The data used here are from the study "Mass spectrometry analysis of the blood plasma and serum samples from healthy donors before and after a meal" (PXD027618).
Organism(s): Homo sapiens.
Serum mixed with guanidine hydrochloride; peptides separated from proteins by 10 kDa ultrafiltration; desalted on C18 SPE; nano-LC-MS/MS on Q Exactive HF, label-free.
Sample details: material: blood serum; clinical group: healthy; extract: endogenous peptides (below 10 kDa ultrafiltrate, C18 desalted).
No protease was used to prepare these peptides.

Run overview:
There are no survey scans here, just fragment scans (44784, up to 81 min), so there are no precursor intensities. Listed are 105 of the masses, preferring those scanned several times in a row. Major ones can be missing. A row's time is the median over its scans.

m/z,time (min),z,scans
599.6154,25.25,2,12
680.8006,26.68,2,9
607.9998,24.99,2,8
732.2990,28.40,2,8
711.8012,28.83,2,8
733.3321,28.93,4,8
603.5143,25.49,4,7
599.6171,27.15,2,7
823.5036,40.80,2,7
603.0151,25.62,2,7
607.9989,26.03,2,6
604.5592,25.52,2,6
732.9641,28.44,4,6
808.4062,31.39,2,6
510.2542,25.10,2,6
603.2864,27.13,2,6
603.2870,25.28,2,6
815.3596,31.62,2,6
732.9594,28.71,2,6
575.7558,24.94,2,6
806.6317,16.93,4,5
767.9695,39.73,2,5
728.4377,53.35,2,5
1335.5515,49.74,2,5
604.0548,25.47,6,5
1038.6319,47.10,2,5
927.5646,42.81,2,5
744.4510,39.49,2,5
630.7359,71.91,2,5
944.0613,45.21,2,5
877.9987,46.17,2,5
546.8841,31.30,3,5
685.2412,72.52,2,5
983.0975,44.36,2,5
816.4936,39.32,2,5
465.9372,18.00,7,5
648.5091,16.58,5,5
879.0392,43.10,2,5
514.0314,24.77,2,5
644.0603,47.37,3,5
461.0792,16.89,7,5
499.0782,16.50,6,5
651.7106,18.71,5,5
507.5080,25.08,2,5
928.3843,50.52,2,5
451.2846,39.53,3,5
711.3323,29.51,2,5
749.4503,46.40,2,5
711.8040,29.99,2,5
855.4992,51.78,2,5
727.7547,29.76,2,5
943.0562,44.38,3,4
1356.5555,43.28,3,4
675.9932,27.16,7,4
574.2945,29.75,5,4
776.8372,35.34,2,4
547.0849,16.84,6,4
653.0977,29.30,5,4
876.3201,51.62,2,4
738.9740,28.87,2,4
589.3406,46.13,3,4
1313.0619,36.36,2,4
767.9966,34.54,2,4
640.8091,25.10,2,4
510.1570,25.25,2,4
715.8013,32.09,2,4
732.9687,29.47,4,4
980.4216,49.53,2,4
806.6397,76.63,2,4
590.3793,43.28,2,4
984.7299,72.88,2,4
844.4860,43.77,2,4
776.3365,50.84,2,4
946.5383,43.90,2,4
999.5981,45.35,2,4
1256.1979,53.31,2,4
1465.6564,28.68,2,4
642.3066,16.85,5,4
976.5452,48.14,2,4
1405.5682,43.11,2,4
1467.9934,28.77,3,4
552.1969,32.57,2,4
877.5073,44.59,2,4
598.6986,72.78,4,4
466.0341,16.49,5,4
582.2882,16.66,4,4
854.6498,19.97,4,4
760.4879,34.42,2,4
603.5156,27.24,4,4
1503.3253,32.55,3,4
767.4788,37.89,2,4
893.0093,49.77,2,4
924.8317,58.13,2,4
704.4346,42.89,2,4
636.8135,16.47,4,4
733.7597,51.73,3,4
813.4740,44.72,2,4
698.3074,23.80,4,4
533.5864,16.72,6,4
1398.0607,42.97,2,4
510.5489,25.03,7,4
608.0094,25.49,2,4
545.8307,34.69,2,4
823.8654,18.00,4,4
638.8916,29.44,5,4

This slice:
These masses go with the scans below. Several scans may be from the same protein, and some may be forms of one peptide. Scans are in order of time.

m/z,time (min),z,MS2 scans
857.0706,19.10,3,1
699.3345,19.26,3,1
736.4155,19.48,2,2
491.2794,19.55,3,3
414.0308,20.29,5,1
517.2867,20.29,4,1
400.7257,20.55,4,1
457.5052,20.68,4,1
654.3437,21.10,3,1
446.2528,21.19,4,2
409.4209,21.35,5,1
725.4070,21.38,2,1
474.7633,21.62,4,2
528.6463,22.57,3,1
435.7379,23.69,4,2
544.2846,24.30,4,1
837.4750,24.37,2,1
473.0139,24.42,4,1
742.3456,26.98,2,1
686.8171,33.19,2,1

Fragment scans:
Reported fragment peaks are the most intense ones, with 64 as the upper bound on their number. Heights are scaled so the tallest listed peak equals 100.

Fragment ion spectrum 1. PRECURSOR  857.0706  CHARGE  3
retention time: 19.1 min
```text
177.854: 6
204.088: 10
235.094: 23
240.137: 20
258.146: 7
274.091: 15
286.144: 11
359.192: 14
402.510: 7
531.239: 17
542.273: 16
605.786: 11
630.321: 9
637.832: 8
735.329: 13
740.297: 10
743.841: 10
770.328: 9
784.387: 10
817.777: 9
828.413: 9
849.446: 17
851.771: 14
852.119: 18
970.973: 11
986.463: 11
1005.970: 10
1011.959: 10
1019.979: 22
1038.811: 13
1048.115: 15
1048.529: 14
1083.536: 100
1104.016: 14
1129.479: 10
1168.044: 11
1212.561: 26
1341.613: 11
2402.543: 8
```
Ions assigned: 235.094 (y2+ +SE), 531.239 (y5+ +PAQ), 630.321 (y6+ +V), 1083.536 (y10+), 542.273 (y10++), 1212.561 (y11+ +E), 1341.613 (y12+ +E), 258.146 (b2+ +EK), 359.192 (b3+ +T), 828.413 (b7+), 986.463 (b9+ +SA), 743.841 (b13++), 1019.979 (b18++), 1104.016 (b20++ +PA), 1168.044 (b21++ +Q), 240.137 (b2-H2O+), 605.786 (b11-H2O++), 735.329 (b13-NH3++)
Peptide: EKTPKDESANQEEPEARVPAQSE
ID confidence: almost certain
Next best: nothing close

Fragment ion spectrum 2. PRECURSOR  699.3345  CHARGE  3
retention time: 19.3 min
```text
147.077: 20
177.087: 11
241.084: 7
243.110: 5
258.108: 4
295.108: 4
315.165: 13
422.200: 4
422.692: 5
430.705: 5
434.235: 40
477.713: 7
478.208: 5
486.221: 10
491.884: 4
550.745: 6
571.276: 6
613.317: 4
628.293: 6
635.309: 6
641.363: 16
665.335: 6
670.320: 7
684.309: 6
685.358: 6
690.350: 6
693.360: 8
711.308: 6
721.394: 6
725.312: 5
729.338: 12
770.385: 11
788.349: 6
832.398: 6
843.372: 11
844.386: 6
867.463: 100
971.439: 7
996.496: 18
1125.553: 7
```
Ions assigned: 147.077 (y1+ +Q), 315.165 (y3+ +PA), 641.363 (y6+ +ARV), 867.463 (y8+ +PE), 434.235 (y8++), 996.496 (y9+ +E), 1125.553 (y10+ +E), 571.276 (b5+), 729.338 (b7+ +SA), 843.372 (b8+ +N), 422.200 (b8++), 971.439 (b9+ +Q), 486.221 (b9++), 550.745 (b10++ +E), 477.713 (b9-NH3++), 243.110 (internal NQ), 258.108 (internal QE), 628.293 (internal PKDESA)
Peptide: TPKDESANQEEPEARVPAQ
ID confidence: almost certain
Next best: nothing close

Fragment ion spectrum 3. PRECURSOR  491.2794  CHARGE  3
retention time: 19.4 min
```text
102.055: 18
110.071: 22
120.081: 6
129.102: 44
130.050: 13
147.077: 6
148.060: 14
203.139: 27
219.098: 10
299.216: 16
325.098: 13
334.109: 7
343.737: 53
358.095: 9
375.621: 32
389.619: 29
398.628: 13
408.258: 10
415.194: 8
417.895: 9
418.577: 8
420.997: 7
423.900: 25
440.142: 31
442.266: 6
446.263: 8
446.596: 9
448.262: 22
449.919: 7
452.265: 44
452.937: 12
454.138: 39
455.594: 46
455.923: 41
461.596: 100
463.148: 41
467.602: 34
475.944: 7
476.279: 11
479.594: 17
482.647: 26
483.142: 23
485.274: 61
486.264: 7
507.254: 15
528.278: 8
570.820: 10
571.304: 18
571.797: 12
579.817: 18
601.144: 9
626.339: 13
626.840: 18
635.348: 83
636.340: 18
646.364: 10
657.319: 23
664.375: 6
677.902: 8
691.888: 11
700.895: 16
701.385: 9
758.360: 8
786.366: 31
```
Ions assigned: 203.139 (y2+ +LA), 343.737 (y6++), 408.258 (y7++ +E), 448.262 (y11+++), 415.194 (b3+ +ERE), 528.278 (b4+ +L), 657.319 (b5+ +E), 786.366 (b6+ +E), 507.254 (b8++ +AR), 571.304 (b9++ +K), 635.348 (b10++ +K), 691.888 (b11++ +L), 626.339 (b10-H2O++), 626.840 (b10-NH3++), 102.055 (a1+), 485.274 (p-H2O+++)
Peptide: ERELEEARKKLA
ID confidence: almost certain
Next best: nothing close

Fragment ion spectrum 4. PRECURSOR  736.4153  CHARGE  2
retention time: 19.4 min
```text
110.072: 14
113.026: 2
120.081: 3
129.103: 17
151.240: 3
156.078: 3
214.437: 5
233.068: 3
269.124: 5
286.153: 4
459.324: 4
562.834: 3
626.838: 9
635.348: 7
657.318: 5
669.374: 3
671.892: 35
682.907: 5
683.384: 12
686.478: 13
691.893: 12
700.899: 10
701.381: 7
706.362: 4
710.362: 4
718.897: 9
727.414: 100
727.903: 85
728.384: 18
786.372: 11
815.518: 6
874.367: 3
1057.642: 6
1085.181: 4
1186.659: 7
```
The same neutral mass as scan 3, at another charge and at about the same time. Recurring here: scan 3's b5+, b6+, b10++ and b11++.
Ions assigned: 459.324 (y4+), 686.478 (y6+ +AR), 815.518 (y7+ +E), 1057.642 (y9+ +LE), 1186.659 (y10+ +E), 671.892 (y11++ +R), 286.153 (b2+ +ER), 657.318 (b5+ +ELE), 786.372 (b6+ +E), 635.348 (b10++), 691.893 (b11++ +L), 269.124 (b2-NH3+), 626.838 (b10-NH3++), 683.384 (b11-NH3++), 727.414 (p-H2O++), 727.903 (p-NH3++)
Peptide: ERELEEARKKLA
ID confidence: almost certain
Next best: nothing close

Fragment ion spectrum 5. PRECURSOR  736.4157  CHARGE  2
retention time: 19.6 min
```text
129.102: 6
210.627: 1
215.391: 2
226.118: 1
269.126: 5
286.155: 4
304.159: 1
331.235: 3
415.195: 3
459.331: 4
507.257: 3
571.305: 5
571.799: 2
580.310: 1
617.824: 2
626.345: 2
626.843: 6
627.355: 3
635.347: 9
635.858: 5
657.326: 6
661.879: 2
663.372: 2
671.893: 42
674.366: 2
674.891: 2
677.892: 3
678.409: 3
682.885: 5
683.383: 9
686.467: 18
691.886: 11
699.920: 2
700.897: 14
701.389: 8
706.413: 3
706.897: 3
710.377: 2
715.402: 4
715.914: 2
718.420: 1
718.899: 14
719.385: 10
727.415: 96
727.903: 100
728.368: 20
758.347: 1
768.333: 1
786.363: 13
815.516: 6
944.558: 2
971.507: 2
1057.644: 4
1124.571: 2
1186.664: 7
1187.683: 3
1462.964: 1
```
The same neutral mass as scan 3, in a different charge state and at about the same time. Shared peaks include that scan's b3+, b5+, b6+, b8++, b9++, b10++ and b11++.
Ions assigned: 331.235 (y3+ +KLA), 459.331 (y4+ +K), 686.467 (y6+ +AR), 815.516 (y7+ +E), 944.558 (y8+ +E), 1057.644 (y9+ +L), 1186.664 (y10+ +E), 671.893 (y11++ +R), 286.155 (b2+ +ER), 415.195 (b3+ +E), 657.326 (b5+ +LE), 786.363 (b6+ +E), 507.257 (b8++ +AR), 571.305 (b9++ +K), 635.347 (b10++ +K), 691.886 (b11++ +L), 663.372 (y11-NH3++), 269.126 (b2-NH3+), 1124.571 (b9-NH3+), 626.345 (b10-H2O++), 626.843 (b10-NH3++), 682.885 (b11-H2O++), 683.383 (b11-NH3++), 727.415 (p-H2O++), 727.903 (p-NH3++)
Peptide: ERELEEARKKLA
ID confidence: almost certain
Next best: nothing close

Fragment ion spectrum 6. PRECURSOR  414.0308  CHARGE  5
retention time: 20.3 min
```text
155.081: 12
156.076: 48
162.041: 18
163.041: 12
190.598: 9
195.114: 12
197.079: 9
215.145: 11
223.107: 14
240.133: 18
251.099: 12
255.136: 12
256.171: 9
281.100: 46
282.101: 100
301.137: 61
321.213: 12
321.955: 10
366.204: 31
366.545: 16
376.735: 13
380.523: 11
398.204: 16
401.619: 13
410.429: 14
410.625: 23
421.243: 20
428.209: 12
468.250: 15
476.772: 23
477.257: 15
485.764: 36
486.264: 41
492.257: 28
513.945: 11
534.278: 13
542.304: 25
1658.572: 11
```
Ions assigned: 156.076 (y1+ +H), 398.204 (y3+ +EL), 428.209 (y7++), 492.257 (y8++ +K), 366.204 (y9+++ +L), 256.171 (b2+ +RV), 321.213 (b5++ +KEK), 421.243 (b7++ +EA), 485.764 (b8++ +E), 542.304 (b9++ +L), 190.598 (y3-H2O++), 255.136 (y4-NH3++), 476.772 (b8-H2O++), 477.257 (b8-NH3++), 410.429 (p-H2O^5), 410.625 (p-NH3^5), 486.264 (b8++ M+1)
Peptide: RVKEKEAELKEAEKELH
ID confidence: highly likely
Next best: nothing close

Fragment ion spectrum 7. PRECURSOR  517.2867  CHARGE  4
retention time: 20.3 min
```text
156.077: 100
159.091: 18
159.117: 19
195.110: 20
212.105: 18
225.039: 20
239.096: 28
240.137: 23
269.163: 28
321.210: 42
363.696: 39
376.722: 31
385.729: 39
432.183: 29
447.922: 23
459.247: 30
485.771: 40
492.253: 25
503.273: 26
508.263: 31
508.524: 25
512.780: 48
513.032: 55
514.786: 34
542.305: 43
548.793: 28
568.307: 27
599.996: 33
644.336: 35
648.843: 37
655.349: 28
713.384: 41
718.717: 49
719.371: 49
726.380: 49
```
Same neutral mass as scan 6, at another charge and at about the same time. Recurring here: that scan's b5++, b8++, b9++, y1+ and y8++.
Ions assigned: 156.077 (y1+ +H), 269.163 (y2+ +L), 655.349 (y5+ +EKE), 726.380 (y6+ +A), 363.696 (y6++), 492.253 (y8++ +KE), 648.843 (y11++ +AEL), 321.210 (b5++), 385.729 (b6++ +E), 485.771 (b8++ +AE), 542.305 (b9++ +L), 599.996 (b15+++), 376.722 (b6-H2O++), 512.780 (p-H2O++++), 513.032 (p-NH3++++)
Peptide: RVKEKEAELKEAEKELH
ID confidence: almost certain
Next best: nothing close

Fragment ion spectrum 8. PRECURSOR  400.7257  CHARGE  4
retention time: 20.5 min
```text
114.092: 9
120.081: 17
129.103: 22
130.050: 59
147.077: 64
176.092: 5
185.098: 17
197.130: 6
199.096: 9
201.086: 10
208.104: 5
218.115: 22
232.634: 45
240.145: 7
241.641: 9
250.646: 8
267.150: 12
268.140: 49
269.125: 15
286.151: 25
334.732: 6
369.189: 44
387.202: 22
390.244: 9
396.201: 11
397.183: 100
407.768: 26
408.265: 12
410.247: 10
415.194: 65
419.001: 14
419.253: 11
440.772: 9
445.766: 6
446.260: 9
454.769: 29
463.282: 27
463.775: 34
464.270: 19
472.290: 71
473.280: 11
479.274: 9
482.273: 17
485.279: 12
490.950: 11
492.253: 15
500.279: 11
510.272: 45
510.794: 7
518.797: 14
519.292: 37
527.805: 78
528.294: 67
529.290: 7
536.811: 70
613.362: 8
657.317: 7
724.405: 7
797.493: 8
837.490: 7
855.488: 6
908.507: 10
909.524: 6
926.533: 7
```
Compared with scan 5, the neutral mass is about 128.06 Da heavier. Recurring here: scan 5's b2+, b3+ and b5+.
Ions assigned: 147.077 (y1+ +Q), 218.115 (y2+ +A), 407.768 (y7++), 472.290 (y8++ +E), 536.811 (y9++ +E), 490.950 (y12+++ +REL), 286.151 (b2+ +ER), 415.194 (b3+ +E), 208.104 (b3++), 657.317 (b5+ +LE), 485.279 (b12+++), 130.050 (y1-NH3+), 201.086 (y2-NH3+), 797.493 (y7-NH3+), 926.533 (y8-NH3+), 463.282 (y8-H2O++), 463.775 (y8-NH3++), 527.805 (y9-H2O++), 528.294 (y9-NH3++), 268.140 (b2-H2O+), 269.125 (b2-NH3+), 397.183 (b3-H2O+), 199.096 (b3-H2O++), 510.272 (b4-H2O+), 387.202 (a3+)
Peptide: ERELEEARKKLAQ
ID confidence: almost certain
Next best: nothing close

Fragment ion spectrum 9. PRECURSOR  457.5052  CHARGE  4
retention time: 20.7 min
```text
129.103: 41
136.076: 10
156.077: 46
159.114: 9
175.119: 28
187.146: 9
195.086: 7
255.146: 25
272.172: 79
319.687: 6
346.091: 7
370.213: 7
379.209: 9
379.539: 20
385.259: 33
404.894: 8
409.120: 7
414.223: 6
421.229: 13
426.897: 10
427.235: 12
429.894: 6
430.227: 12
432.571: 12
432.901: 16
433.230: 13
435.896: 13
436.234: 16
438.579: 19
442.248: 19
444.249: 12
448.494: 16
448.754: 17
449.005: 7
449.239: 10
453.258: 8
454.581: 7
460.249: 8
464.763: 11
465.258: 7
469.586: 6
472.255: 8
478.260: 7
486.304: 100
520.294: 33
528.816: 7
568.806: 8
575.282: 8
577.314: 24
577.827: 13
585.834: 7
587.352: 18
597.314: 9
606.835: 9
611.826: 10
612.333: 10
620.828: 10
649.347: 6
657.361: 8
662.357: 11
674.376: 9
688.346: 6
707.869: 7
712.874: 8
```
Ions assigned: 175.119 (y1+ +R), 272.172 (y2+ +P), 385.259 (y3+ +L), 486.304 (y4+ +T), 587.352 (y5+ +T), 520.294 (b8++), 577.314 (b9++ +N), 620.828 (b10++ +S), 414.223 (b10+++), 255.146 (y2-NH3+), 657.361 (y6-NH3+), 568.806 (b9-NH3++), 611.826 (b10-H2O++), 662.357 (b11-H2O++), 712.874 (b12-H2O++), 159.114 (a2+), 612.333 (b10-H2O++ M+1)
Peptide: SVRRPWEKNSTTLPR
ID confidence: almost certain
Next best: nothing close

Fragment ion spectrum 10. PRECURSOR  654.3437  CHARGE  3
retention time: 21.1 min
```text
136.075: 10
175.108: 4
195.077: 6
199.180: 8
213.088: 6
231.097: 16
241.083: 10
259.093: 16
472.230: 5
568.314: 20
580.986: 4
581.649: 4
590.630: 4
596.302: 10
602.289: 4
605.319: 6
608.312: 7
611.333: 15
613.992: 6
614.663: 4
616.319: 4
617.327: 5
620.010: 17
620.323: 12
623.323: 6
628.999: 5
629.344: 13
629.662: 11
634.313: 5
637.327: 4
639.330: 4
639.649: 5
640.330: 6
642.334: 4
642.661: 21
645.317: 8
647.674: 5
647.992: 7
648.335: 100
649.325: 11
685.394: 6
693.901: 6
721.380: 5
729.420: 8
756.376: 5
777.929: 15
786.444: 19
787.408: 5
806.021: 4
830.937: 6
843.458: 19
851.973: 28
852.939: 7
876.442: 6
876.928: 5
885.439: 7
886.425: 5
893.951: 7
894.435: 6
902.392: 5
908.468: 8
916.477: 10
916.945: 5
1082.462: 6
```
Ions assigned: 175.108 (y2+ +VG), 693.901 (y12++), 729.420 (y13++ +A), 786.444 (y14++ +N), 851.973 (y15++ +M), 568.314 (y15+++), 916.477 (y16++ +E), 259.093 (b2+ +EE), 893.951 (b15++), 685.394 (y12-NH3++), 777.929 (y14-NH3++), 843.458 (y15-NH3++), 241.083 (b2-H2O+), 885.439 (b15-NH3++), 231.097 (a2+), 648.335 (p-H2O+++)
Peptide: EEMNAMLARRRKATQVG
ID confidence: highly likely
Next best: nothing close

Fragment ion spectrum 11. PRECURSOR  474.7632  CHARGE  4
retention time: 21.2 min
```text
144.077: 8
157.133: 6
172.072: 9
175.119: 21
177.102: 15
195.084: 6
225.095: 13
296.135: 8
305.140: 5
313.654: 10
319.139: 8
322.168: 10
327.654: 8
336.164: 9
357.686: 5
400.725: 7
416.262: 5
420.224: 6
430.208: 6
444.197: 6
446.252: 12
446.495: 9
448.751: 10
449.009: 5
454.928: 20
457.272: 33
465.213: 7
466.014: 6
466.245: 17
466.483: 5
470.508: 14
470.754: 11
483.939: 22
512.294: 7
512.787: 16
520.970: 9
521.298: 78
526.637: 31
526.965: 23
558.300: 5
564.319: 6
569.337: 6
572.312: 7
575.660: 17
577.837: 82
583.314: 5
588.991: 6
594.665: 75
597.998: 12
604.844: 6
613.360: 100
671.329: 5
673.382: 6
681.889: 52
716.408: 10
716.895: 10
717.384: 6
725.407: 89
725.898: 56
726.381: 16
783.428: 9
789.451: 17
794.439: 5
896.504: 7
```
Ions assigned: 175.119 (y1+ +R), 416.262 (y3+ +QI), 400.725 (y6++ +NNR), 457.272 (y7++ +L), 521.298 (y8++ +Q), 577.837 (y9++ +L), 613.360 (y10++ +A), 681.889 (y11++ +H), 454.928 (y11+++), 725.407 (y12++ +S), 483.939 (y12+++), 789.451 (y13++ +K), 526.637 (y13+++), 575.660 (y14+++ +F), 594.665 (y15+++ +G), 446.252 (y15++++), 172.072 (b2+ +NG), 319.139 (b3+ +F), 671.329 (b6+ +KSH), 336.164 (b6++), 783.428 (y6-NH3+), 896.504 (y7-NH3+), 448.751 (y7-NH3++), 512.787 (y8-NH3++), 604.844 (y10-NH3++), 673.382 (y11-NH3++), 716.408 (y12-H2O++), 716.895 (y12-NH3++), 430.208 (b4-NH3+), 327.654 (b6-NH3++), 144.077 (a2+), 470.508 (p-NH3++++), 296.135 (internal SHA), 420.224 (internal GFKS), 512.294 (internal NRQI)
Peptide: NGFKSHALQLNNRQIR
ID confidence: almost certain
Next best: nothing close

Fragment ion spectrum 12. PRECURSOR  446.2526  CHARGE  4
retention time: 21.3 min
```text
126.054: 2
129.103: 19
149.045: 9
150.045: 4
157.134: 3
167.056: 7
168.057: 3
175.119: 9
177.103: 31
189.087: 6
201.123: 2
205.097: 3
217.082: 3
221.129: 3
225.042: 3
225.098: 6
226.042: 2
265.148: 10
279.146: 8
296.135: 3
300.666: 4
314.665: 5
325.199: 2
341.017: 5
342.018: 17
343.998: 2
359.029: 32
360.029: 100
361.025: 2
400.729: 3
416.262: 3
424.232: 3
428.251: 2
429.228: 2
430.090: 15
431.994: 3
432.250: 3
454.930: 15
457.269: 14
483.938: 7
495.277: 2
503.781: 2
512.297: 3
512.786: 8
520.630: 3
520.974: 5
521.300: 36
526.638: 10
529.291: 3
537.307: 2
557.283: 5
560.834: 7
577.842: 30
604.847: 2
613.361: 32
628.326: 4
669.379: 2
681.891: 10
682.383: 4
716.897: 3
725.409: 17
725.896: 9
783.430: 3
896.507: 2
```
Relative to scan 11, the neutral mass is about 114.04 Da lighter. Shared peaks include that scan's y8++, y9++, y10++, y11++, y11+++, y12++, y12+++ and y13+++. Shifted by that mass, divided by the ion's charge: that scan's b3+ to 205.097 (b2+ here), b6+ to 557.283 (b5+ here), b6++ to 279.146 (b5++ here).
Ions assigned: 175.119 (y1+ +R), 416.262 (y3+ +QI), 400.729 (y6++ +NNR), 457.269 (y7++ +L), 521.300 (y8++ +Q), 577.842 (y9++ +L), 613.361 (y10++ +A), 681.891 (y11++ +H), 454.930 (y11+++), 725.409 (y12++ +S), 483.938 (y12+++), 526.638 (y13+++ +K), 205.097 (b2+ +GF), 557.283 (b5+ +KSH), 279.146 (b5++), 628.326 (b6+ +A), 314.665 (b6++), 669.379 (y5-NH3+), 783.430 (y6-NH3+), 896.507 (y7-NH3+), 512.786 (y8-NH3++), 604.847 (y10-NH3++), 716.897 (y12-NH3++), 177.103 (a2+), 529.291 (a5+), 225.098 (internal SH), 296.135 (internal SHA), 424.232 (internal KSHA), 512.297 (internal NRQI)
Peptide: GFKSHALQLNNRQIR
ID confidence: almost certain
Next best: nothing close

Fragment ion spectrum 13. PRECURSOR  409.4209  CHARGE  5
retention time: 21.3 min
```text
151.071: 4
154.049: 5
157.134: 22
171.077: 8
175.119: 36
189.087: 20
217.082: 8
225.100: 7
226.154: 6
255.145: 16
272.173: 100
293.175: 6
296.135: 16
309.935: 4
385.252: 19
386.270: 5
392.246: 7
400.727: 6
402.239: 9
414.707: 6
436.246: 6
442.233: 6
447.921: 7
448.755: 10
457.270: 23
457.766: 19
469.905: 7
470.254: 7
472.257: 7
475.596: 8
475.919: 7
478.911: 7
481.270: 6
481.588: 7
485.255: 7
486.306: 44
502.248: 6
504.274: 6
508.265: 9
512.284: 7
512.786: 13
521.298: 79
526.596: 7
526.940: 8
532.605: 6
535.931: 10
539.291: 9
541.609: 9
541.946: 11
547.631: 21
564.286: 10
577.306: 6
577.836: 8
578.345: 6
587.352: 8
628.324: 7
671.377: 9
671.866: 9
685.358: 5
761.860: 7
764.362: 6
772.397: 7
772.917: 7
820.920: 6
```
Relative to scan 9, the neutral mass is about 216.08 Da heavier. Shared peaks include scan 9's y1+, y2+, y3+, y4+ and y5+. Shifted by that mass, divided by the ion's charge: that scan's b8++ to 628.324 (b10++ here), b9++ to 685.358 (b11++ here).
Ions assigned: 175.119 (y1+ +R), 272.173 (y2+ +P), 385.252 (y3+ +L), 486.306 (y4+ +T), 587.352 (y5+ +T), 547.631 (y13+++), 217.082 (b2+ +SE), 564.286 (b9++), 628.324 (b10++ +K), 685.358 (b11++ +N), 255.145 (y2-NH3+), 820.920 (b14-H2O++), 189.087 (a2+)
Peptide: SESVRRPWEKNSTTLPR
ID confidence: almost certain
Next best: nothing close

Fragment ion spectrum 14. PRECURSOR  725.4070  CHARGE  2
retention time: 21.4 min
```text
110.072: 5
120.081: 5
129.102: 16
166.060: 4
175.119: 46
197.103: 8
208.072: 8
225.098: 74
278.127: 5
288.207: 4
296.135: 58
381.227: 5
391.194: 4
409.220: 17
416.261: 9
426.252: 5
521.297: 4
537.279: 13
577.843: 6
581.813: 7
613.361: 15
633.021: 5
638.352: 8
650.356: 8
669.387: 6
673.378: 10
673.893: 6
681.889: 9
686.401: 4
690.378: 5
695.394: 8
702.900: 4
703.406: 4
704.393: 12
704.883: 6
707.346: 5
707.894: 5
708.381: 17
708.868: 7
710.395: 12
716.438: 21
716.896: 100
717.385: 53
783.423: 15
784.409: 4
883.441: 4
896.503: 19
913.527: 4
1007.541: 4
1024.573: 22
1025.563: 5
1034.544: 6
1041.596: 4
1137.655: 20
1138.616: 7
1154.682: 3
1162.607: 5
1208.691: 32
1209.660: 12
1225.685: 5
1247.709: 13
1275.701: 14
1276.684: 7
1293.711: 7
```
Against scan 12, the neutral mass is about 332.18 Da lighter. Shared peaks include scan 12's y1+, y3+, y8++, y9++, y10++ and y11++. Shifted by that mass: that scan's b5+ to 225.098 (b2+ here), b6+ to 296.135 (b3+ here).
Ions assigned: 175.119 (y1+ +R), 288.207 (y2+ +I), 416.261 (y3+ +Q), 686.401 (y5+ +NR), 913.527 (y7+ +LN), 1041.596 (y8+ +Q), 521.297 (y8++), 1154.682 (y9+ +L), 577.843 (y9++), 613.361 (y10++ +A), 681.889 (y11++ +H), 225.098 (b2+ +SH), 296.135 (b3+ +A), 409.220 (b4+ +L), 537.279 (b5+ +Q), 650.356 (b6+ +L), 1034.544 (b9+ +NNR), 1162.607 (b10+ +Q), 581.813 (b10++), 1275.701 (b11+ +I), 638.352 (b11++), 669.387 (y5-NH3+), 783.423 (y6-NH3+), 896.503 (y7-NH3+), 1024.573 (y8-NH3+), 1137.655 (y9-NH3+), 1208.691 (y10-NH3+), 673.378 (y11-NH3++), 278.127 (b3-H2O+), 197.103 (a2+), 381.227 (a4+), 716.896 (p-NH3++), 110.072 (imm H)
Peptide: SHALQLNNRQIR
ID confidence: almost certain
Next best: nothing close

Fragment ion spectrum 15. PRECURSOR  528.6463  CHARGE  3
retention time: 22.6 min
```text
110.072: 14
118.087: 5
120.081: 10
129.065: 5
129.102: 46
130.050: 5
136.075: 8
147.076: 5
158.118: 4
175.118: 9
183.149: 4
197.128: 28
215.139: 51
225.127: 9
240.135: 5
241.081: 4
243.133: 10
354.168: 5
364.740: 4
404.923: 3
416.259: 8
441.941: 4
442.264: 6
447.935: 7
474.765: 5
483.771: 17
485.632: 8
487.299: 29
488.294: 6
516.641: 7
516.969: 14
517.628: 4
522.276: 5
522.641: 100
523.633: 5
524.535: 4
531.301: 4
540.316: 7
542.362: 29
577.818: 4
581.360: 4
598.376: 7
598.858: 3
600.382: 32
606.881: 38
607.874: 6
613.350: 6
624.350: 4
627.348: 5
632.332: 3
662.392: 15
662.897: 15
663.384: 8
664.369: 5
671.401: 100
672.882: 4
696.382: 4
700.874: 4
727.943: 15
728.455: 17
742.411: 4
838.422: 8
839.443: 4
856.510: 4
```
Ions assigned: 175.118 (y1+ +R), 416.259 (y3+ +QI), 487.299 (y4+ +A), 600.382 (y5+ +L), 364.740 (y6++ +K), 542.362 (y9++ +ARK), 606.881 (y10++ +E), 404.923 (y10+++), 671.401 (y11++ +E), 447.935 (y11+++), 727.943 (y12++ +L), 485.632 (y12+++), 243.133 (b2+ +EL), 662.392 (y11-H2O++), 662.897 (y11-NH3++), 225.127 (b2-H2O+), 354.168 (b3-H2O+), 483.771 (b8-H2O++), 540.316 (b9-H2O++), 215.139 (a2+), 522.641 (p-H2O+++)
Peptide: ELEEARKKLAQIR
ID confidence: almost certain
Next best: nothing close

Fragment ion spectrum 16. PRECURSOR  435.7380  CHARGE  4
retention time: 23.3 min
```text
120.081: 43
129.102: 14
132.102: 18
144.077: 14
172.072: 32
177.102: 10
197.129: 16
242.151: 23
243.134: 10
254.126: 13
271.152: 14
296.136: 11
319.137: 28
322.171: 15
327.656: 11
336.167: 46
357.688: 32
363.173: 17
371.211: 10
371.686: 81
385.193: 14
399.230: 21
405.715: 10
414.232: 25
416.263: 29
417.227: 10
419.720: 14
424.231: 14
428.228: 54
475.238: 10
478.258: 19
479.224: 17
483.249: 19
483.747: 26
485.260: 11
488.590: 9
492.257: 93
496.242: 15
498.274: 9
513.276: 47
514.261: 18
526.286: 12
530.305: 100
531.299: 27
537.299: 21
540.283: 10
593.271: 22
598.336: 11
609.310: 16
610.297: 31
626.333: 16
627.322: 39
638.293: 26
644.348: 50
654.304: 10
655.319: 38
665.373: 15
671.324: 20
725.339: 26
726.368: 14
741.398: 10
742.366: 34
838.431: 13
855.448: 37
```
Compared with scan 11, the neutral mass is about 156.10 Da lighter. The peaks in common include scan 11's b2+, b3+, b6+ and b6++.
Ions assigned: 132.102 (y1+ +I), 416.263 (y3+ +RQ), 530.305 (y4+ +N), 644.348 (y5+ +N), 172.072 (b2+ +NG), 319.137 (b3+ +F), 671.324 (b6+ +KSH), 336.167 (b6++), 742.366 (b7+ +A), 371.686 (b7++), 855.448 (b8+ +L), 428.228 (b8++), 492.257 (b9++ +Q), 242.151 (y2-H2O+), 243.134 (y2-NH3+), 513.276 (y4-NH3+), 627.322 (y5-NH3+), 654.304 (b6-NH3+), 327.656 (b6-NH3++), 725.339 (b7-NH3+), 363.173 (b7-NH3++), 483.249 (b9-H2O++), 483.747 (b9-NH3++), 540.283 (b10-NH3++), 144.077 (a2+), 271.152 (internal NR), 296.136 (internal SHA), 385.193 (internal NNR), 424.231 (internal KSHA), 120.081 (imm F)
Peptide: NGFKSHALQLNNRQI
ID confidence: almost certain
Next best: nothing close

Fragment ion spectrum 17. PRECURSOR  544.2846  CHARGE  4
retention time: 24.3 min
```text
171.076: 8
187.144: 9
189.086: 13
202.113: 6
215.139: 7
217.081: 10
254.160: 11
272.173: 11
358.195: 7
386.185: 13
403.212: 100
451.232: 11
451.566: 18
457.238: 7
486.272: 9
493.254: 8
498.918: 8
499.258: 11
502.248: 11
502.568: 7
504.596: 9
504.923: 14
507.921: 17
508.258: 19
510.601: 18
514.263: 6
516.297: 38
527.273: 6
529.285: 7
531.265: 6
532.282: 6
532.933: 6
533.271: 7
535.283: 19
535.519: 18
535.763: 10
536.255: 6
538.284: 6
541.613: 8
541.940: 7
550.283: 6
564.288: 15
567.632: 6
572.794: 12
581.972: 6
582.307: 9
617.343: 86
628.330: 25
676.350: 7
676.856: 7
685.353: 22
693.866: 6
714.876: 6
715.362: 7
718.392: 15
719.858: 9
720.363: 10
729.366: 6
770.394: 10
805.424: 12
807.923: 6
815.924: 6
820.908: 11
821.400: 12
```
Compared with scan 13, the neutral mass is about 131.04 Da heavier. Shared peaks include that scan's b2+, b9++, b10++ and b11++. Shifted by that mass: that scan's y2+ to 403.212 (y3+ here), y3+ to 516.297 (y4+ here), y4+ to 617.343 (y5+ here), y5+ to 718.392 (y6+ here).
Ions assigned: 403.212 (y3+ +PRM), 202.113 (y3++), 516.297 (y4+ +L), 617.343 (y5+ +T), 718.392 (y6+ +T), 805.424 (y7+ +S), 217.081 (b2+ +SE), 358.195 (b6++), 564.288 (b9++ +PWE), 628.330 (b10++ +K), 685.353 (b11++ +N), 457.238 (b11+++), 386.185 (y3-NH3+), 451.232 (y8-H2O++), 676.350 (b11-H2O++), 719.858 (b12-H2O++), 720.363 (b12-NH3++), 770.394 (b13-H2O++), 820.908 (b14-H2O++), 821.400 (b14-NH3++), 189.086 (a2+), 187.144 (internal TL-CO), 215.139 (internal TL), 254.160 (internal RP), 676.856 (b11-H2O++ M+1)
Peptide: SESVRRPWEKNSTTLPRM
ID confidence: almost certain
Next best: nothing close

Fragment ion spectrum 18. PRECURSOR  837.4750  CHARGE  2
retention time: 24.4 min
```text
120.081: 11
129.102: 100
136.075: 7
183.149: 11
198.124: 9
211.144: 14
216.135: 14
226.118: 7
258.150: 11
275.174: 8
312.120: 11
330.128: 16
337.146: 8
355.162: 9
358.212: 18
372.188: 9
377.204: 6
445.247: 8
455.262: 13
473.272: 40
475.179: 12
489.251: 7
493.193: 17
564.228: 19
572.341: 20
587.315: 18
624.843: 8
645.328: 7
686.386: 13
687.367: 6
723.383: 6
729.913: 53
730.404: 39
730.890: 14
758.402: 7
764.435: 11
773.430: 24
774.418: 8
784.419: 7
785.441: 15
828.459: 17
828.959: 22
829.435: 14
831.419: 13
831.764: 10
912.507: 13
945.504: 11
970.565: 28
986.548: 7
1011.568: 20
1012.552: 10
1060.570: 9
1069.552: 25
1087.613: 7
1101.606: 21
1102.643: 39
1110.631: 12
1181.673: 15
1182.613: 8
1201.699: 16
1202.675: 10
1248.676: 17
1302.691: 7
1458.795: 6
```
Ions assigned: 275.174 (y2+ +QK), 473.272 (y4+ +PT), 587.315 (y5+ +N), 686.386 (y6+ +V), 785.441 (y7+ +V), 970.565 (y9+ +GK), 1101.606 (y10+ +M), 1248.676 (y11+ +F), 624.843 (y11++), 1458.795 (y13+ +PL), 729.913 (y13++), 773.430 (y14++ +S), 216.135 (b2+ +KS), 445.247 (b8++), 1087.613 (b10+ +VV), 1201.699 (b11+ +N), 764.435 (b14++ +PTQ), 129.102 (y1-H2O+), 358.212 (y3-H2O+), 455.262 (y4-H2O+), 198.124 (b2-H2O+), 828.459 (p-H2O++), 828.959 (p-NH3++), 489.251 (internal PLFM), 120.081 (imm F)
Peptide: KSPLFMGKVVNPTQK
ID confidence: almost certain
Next best: nothing close

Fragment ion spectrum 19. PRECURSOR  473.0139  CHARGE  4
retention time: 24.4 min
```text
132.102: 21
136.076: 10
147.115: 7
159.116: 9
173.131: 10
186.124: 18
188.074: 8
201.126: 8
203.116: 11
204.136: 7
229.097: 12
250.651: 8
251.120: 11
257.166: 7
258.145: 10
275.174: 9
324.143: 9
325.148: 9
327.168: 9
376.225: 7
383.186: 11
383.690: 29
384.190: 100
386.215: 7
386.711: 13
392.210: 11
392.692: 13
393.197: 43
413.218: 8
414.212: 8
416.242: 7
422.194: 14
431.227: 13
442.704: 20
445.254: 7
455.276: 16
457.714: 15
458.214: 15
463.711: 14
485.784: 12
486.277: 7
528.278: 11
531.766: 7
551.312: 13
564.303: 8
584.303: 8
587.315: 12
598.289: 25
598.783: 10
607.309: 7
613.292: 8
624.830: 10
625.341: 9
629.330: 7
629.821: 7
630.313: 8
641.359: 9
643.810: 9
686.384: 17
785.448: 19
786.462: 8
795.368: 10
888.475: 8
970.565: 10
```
Relative to scan 18, this peptide measures about 215.09 Da heavier. Shared peaks include that scan's y2+, y5+, y6+, y7+, y9+ and y11++. Moved by the same mass: scan 18's b2+ to 431.227 (b4+ here).
Ions assigned: 147.115 (y1+ +K), 275.174 (y2+ +Q), 376.225 (y3+ +T), 587.315 (y5+ +NP), 686.384 (y6+ +V), 785.448 (y7+ +V), 970.565 (y9+ +GK), 485.784 (y9++), 551.312 (y10++ +M), 624.830 (y11++ +F), 431.227 (b4+), 528.278 (b5+ +P), 641.359 (b6+ +L), 258.145 (y2-NH3+), 327.168 (b3-NH3+), 413.218 (b4-H2O+)
Peptide: NTKSPLFMGKVVNPTQK
ID confidence: almost certain
Next best: nothing close

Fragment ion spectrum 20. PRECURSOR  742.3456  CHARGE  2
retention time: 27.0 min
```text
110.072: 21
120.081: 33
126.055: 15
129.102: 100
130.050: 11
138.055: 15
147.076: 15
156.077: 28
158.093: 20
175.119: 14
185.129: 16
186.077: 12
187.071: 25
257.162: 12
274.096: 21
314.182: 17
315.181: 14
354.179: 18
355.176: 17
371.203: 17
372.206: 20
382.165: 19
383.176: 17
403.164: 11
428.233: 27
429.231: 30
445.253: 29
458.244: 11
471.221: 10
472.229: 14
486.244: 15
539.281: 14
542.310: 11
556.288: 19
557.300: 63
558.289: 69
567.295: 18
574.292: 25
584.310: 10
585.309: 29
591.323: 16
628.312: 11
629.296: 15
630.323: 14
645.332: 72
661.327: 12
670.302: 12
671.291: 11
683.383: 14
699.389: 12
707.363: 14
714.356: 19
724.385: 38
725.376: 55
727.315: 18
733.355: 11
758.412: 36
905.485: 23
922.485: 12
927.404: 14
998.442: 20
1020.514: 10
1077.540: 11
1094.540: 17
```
Ions assigned: no ion series assigned
Peptide: not identified

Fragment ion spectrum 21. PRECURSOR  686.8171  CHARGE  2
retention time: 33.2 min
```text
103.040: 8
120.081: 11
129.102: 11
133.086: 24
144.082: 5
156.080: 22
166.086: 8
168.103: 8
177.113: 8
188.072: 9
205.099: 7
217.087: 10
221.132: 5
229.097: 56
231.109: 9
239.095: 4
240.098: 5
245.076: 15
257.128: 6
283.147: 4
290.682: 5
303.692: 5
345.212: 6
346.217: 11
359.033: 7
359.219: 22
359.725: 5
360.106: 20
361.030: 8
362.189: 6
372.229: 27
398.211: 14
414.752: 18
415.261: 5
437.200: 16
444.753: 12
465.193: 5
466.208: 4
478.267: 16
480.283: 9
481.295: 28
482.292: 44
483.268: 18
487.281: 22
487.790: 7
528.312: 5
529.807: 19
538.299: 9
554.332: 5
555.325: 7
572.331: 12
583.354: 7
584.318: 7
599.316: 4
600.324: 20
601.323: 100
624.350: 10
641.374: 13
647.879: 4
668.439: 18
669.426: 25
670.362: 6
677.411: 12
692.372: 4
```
Ions assigned: 166.086 (y1+ +F), 437.200 (y4+ +PSS), 245.076 (b2+ +DE), 360.106 (b3+ +D), 120.081 (imm F)
Peptide: DEDVSYKVPSSF
ID confidence: highly likely
Next best: nothing close

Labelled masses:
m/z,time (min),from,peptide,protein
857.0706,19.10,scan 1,EKTPKDESANQEEPEARVPAQSE,VASP
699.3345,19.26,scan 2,TPKDESANQEEPEARVPAQ,VASP
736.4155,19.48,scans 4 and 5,ERELEEARKKLA,TLN1 (or a close relative)
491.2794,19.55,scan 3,ERELEEARKKLA,TLN1 (or a close relative)
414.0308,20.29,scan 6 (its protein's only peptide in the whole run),RVKEKEAELKEAEKELH,SEPTIN6 (or a close relative) (rests on one peptide)
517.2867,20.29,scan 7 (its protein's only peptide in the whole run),RVKEKEAELKEAEKELH,SEPTIN6 (or a close relative) (rests on one peptide)
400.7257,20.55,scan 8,ERELEEARKKLAQ,TLN1 (or a close relative)
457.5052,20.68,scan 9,SVRRPWEKNSTTLPR,VASP
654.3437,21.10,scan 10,EEMNAMLARRRKATQVG,VASP
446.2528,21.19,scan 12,GFKSHALQLNNRQIR,C4A (or a close relative)
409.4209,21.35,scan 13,SESVRRPWEKNSTTLPR,VASP
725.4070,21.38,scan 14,SHALQLNNRQIR,C4A (or a close relative)
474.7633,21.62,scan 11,NGFKSHALQLNNRQIR,C4A (or a close relative)
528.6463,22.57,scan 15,ELEEARKKLAQIR,TLN1 (or a close relative)
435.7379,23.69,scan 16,NGFKSHALQLNNRQI,C4A (or a close relative)
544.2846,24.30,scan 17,SESVRRPWEKNSTTLPRM,VASP
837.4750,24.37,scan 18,KSPLFMGKVVNPTQK,SERPINA1
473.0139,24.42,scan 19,NTKSPLFMGKVVNPTQK,SERPINA1
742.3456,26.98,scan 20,unknown,-
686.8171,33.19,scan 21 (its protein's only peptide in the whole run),DEDVSYKVPSSF,CASS4 (rests on one peptide)

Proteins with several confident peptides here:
- Scans 1, 2, 9, 10, 13 and 17: 6 peptides of Vasodilator-stimulated phosphoprotein (VASP, P50552). These scans cover residues 265-320 of its 380 residues.
- Scans 3, 4, 5, 8 and 15: 3 peptides of Talin-1 (TLN1, Q9Y490). These scans cover residues 2512-2526 of its 2541 residues. Each could also come from a close relative.
- Scans 11, 12, 14 and 16: 4 peptides of Complement C4-A (C4A, P0C0L4). These scans cover residues 1337-1352 of its 1744 residues. Each could also come from a close relative.
- Scans 18 and 19: 2 peptides of Alpha-1-antitrypsin (SERPINA1, P01009). These scans cover residues 402-418 of its 418 residues.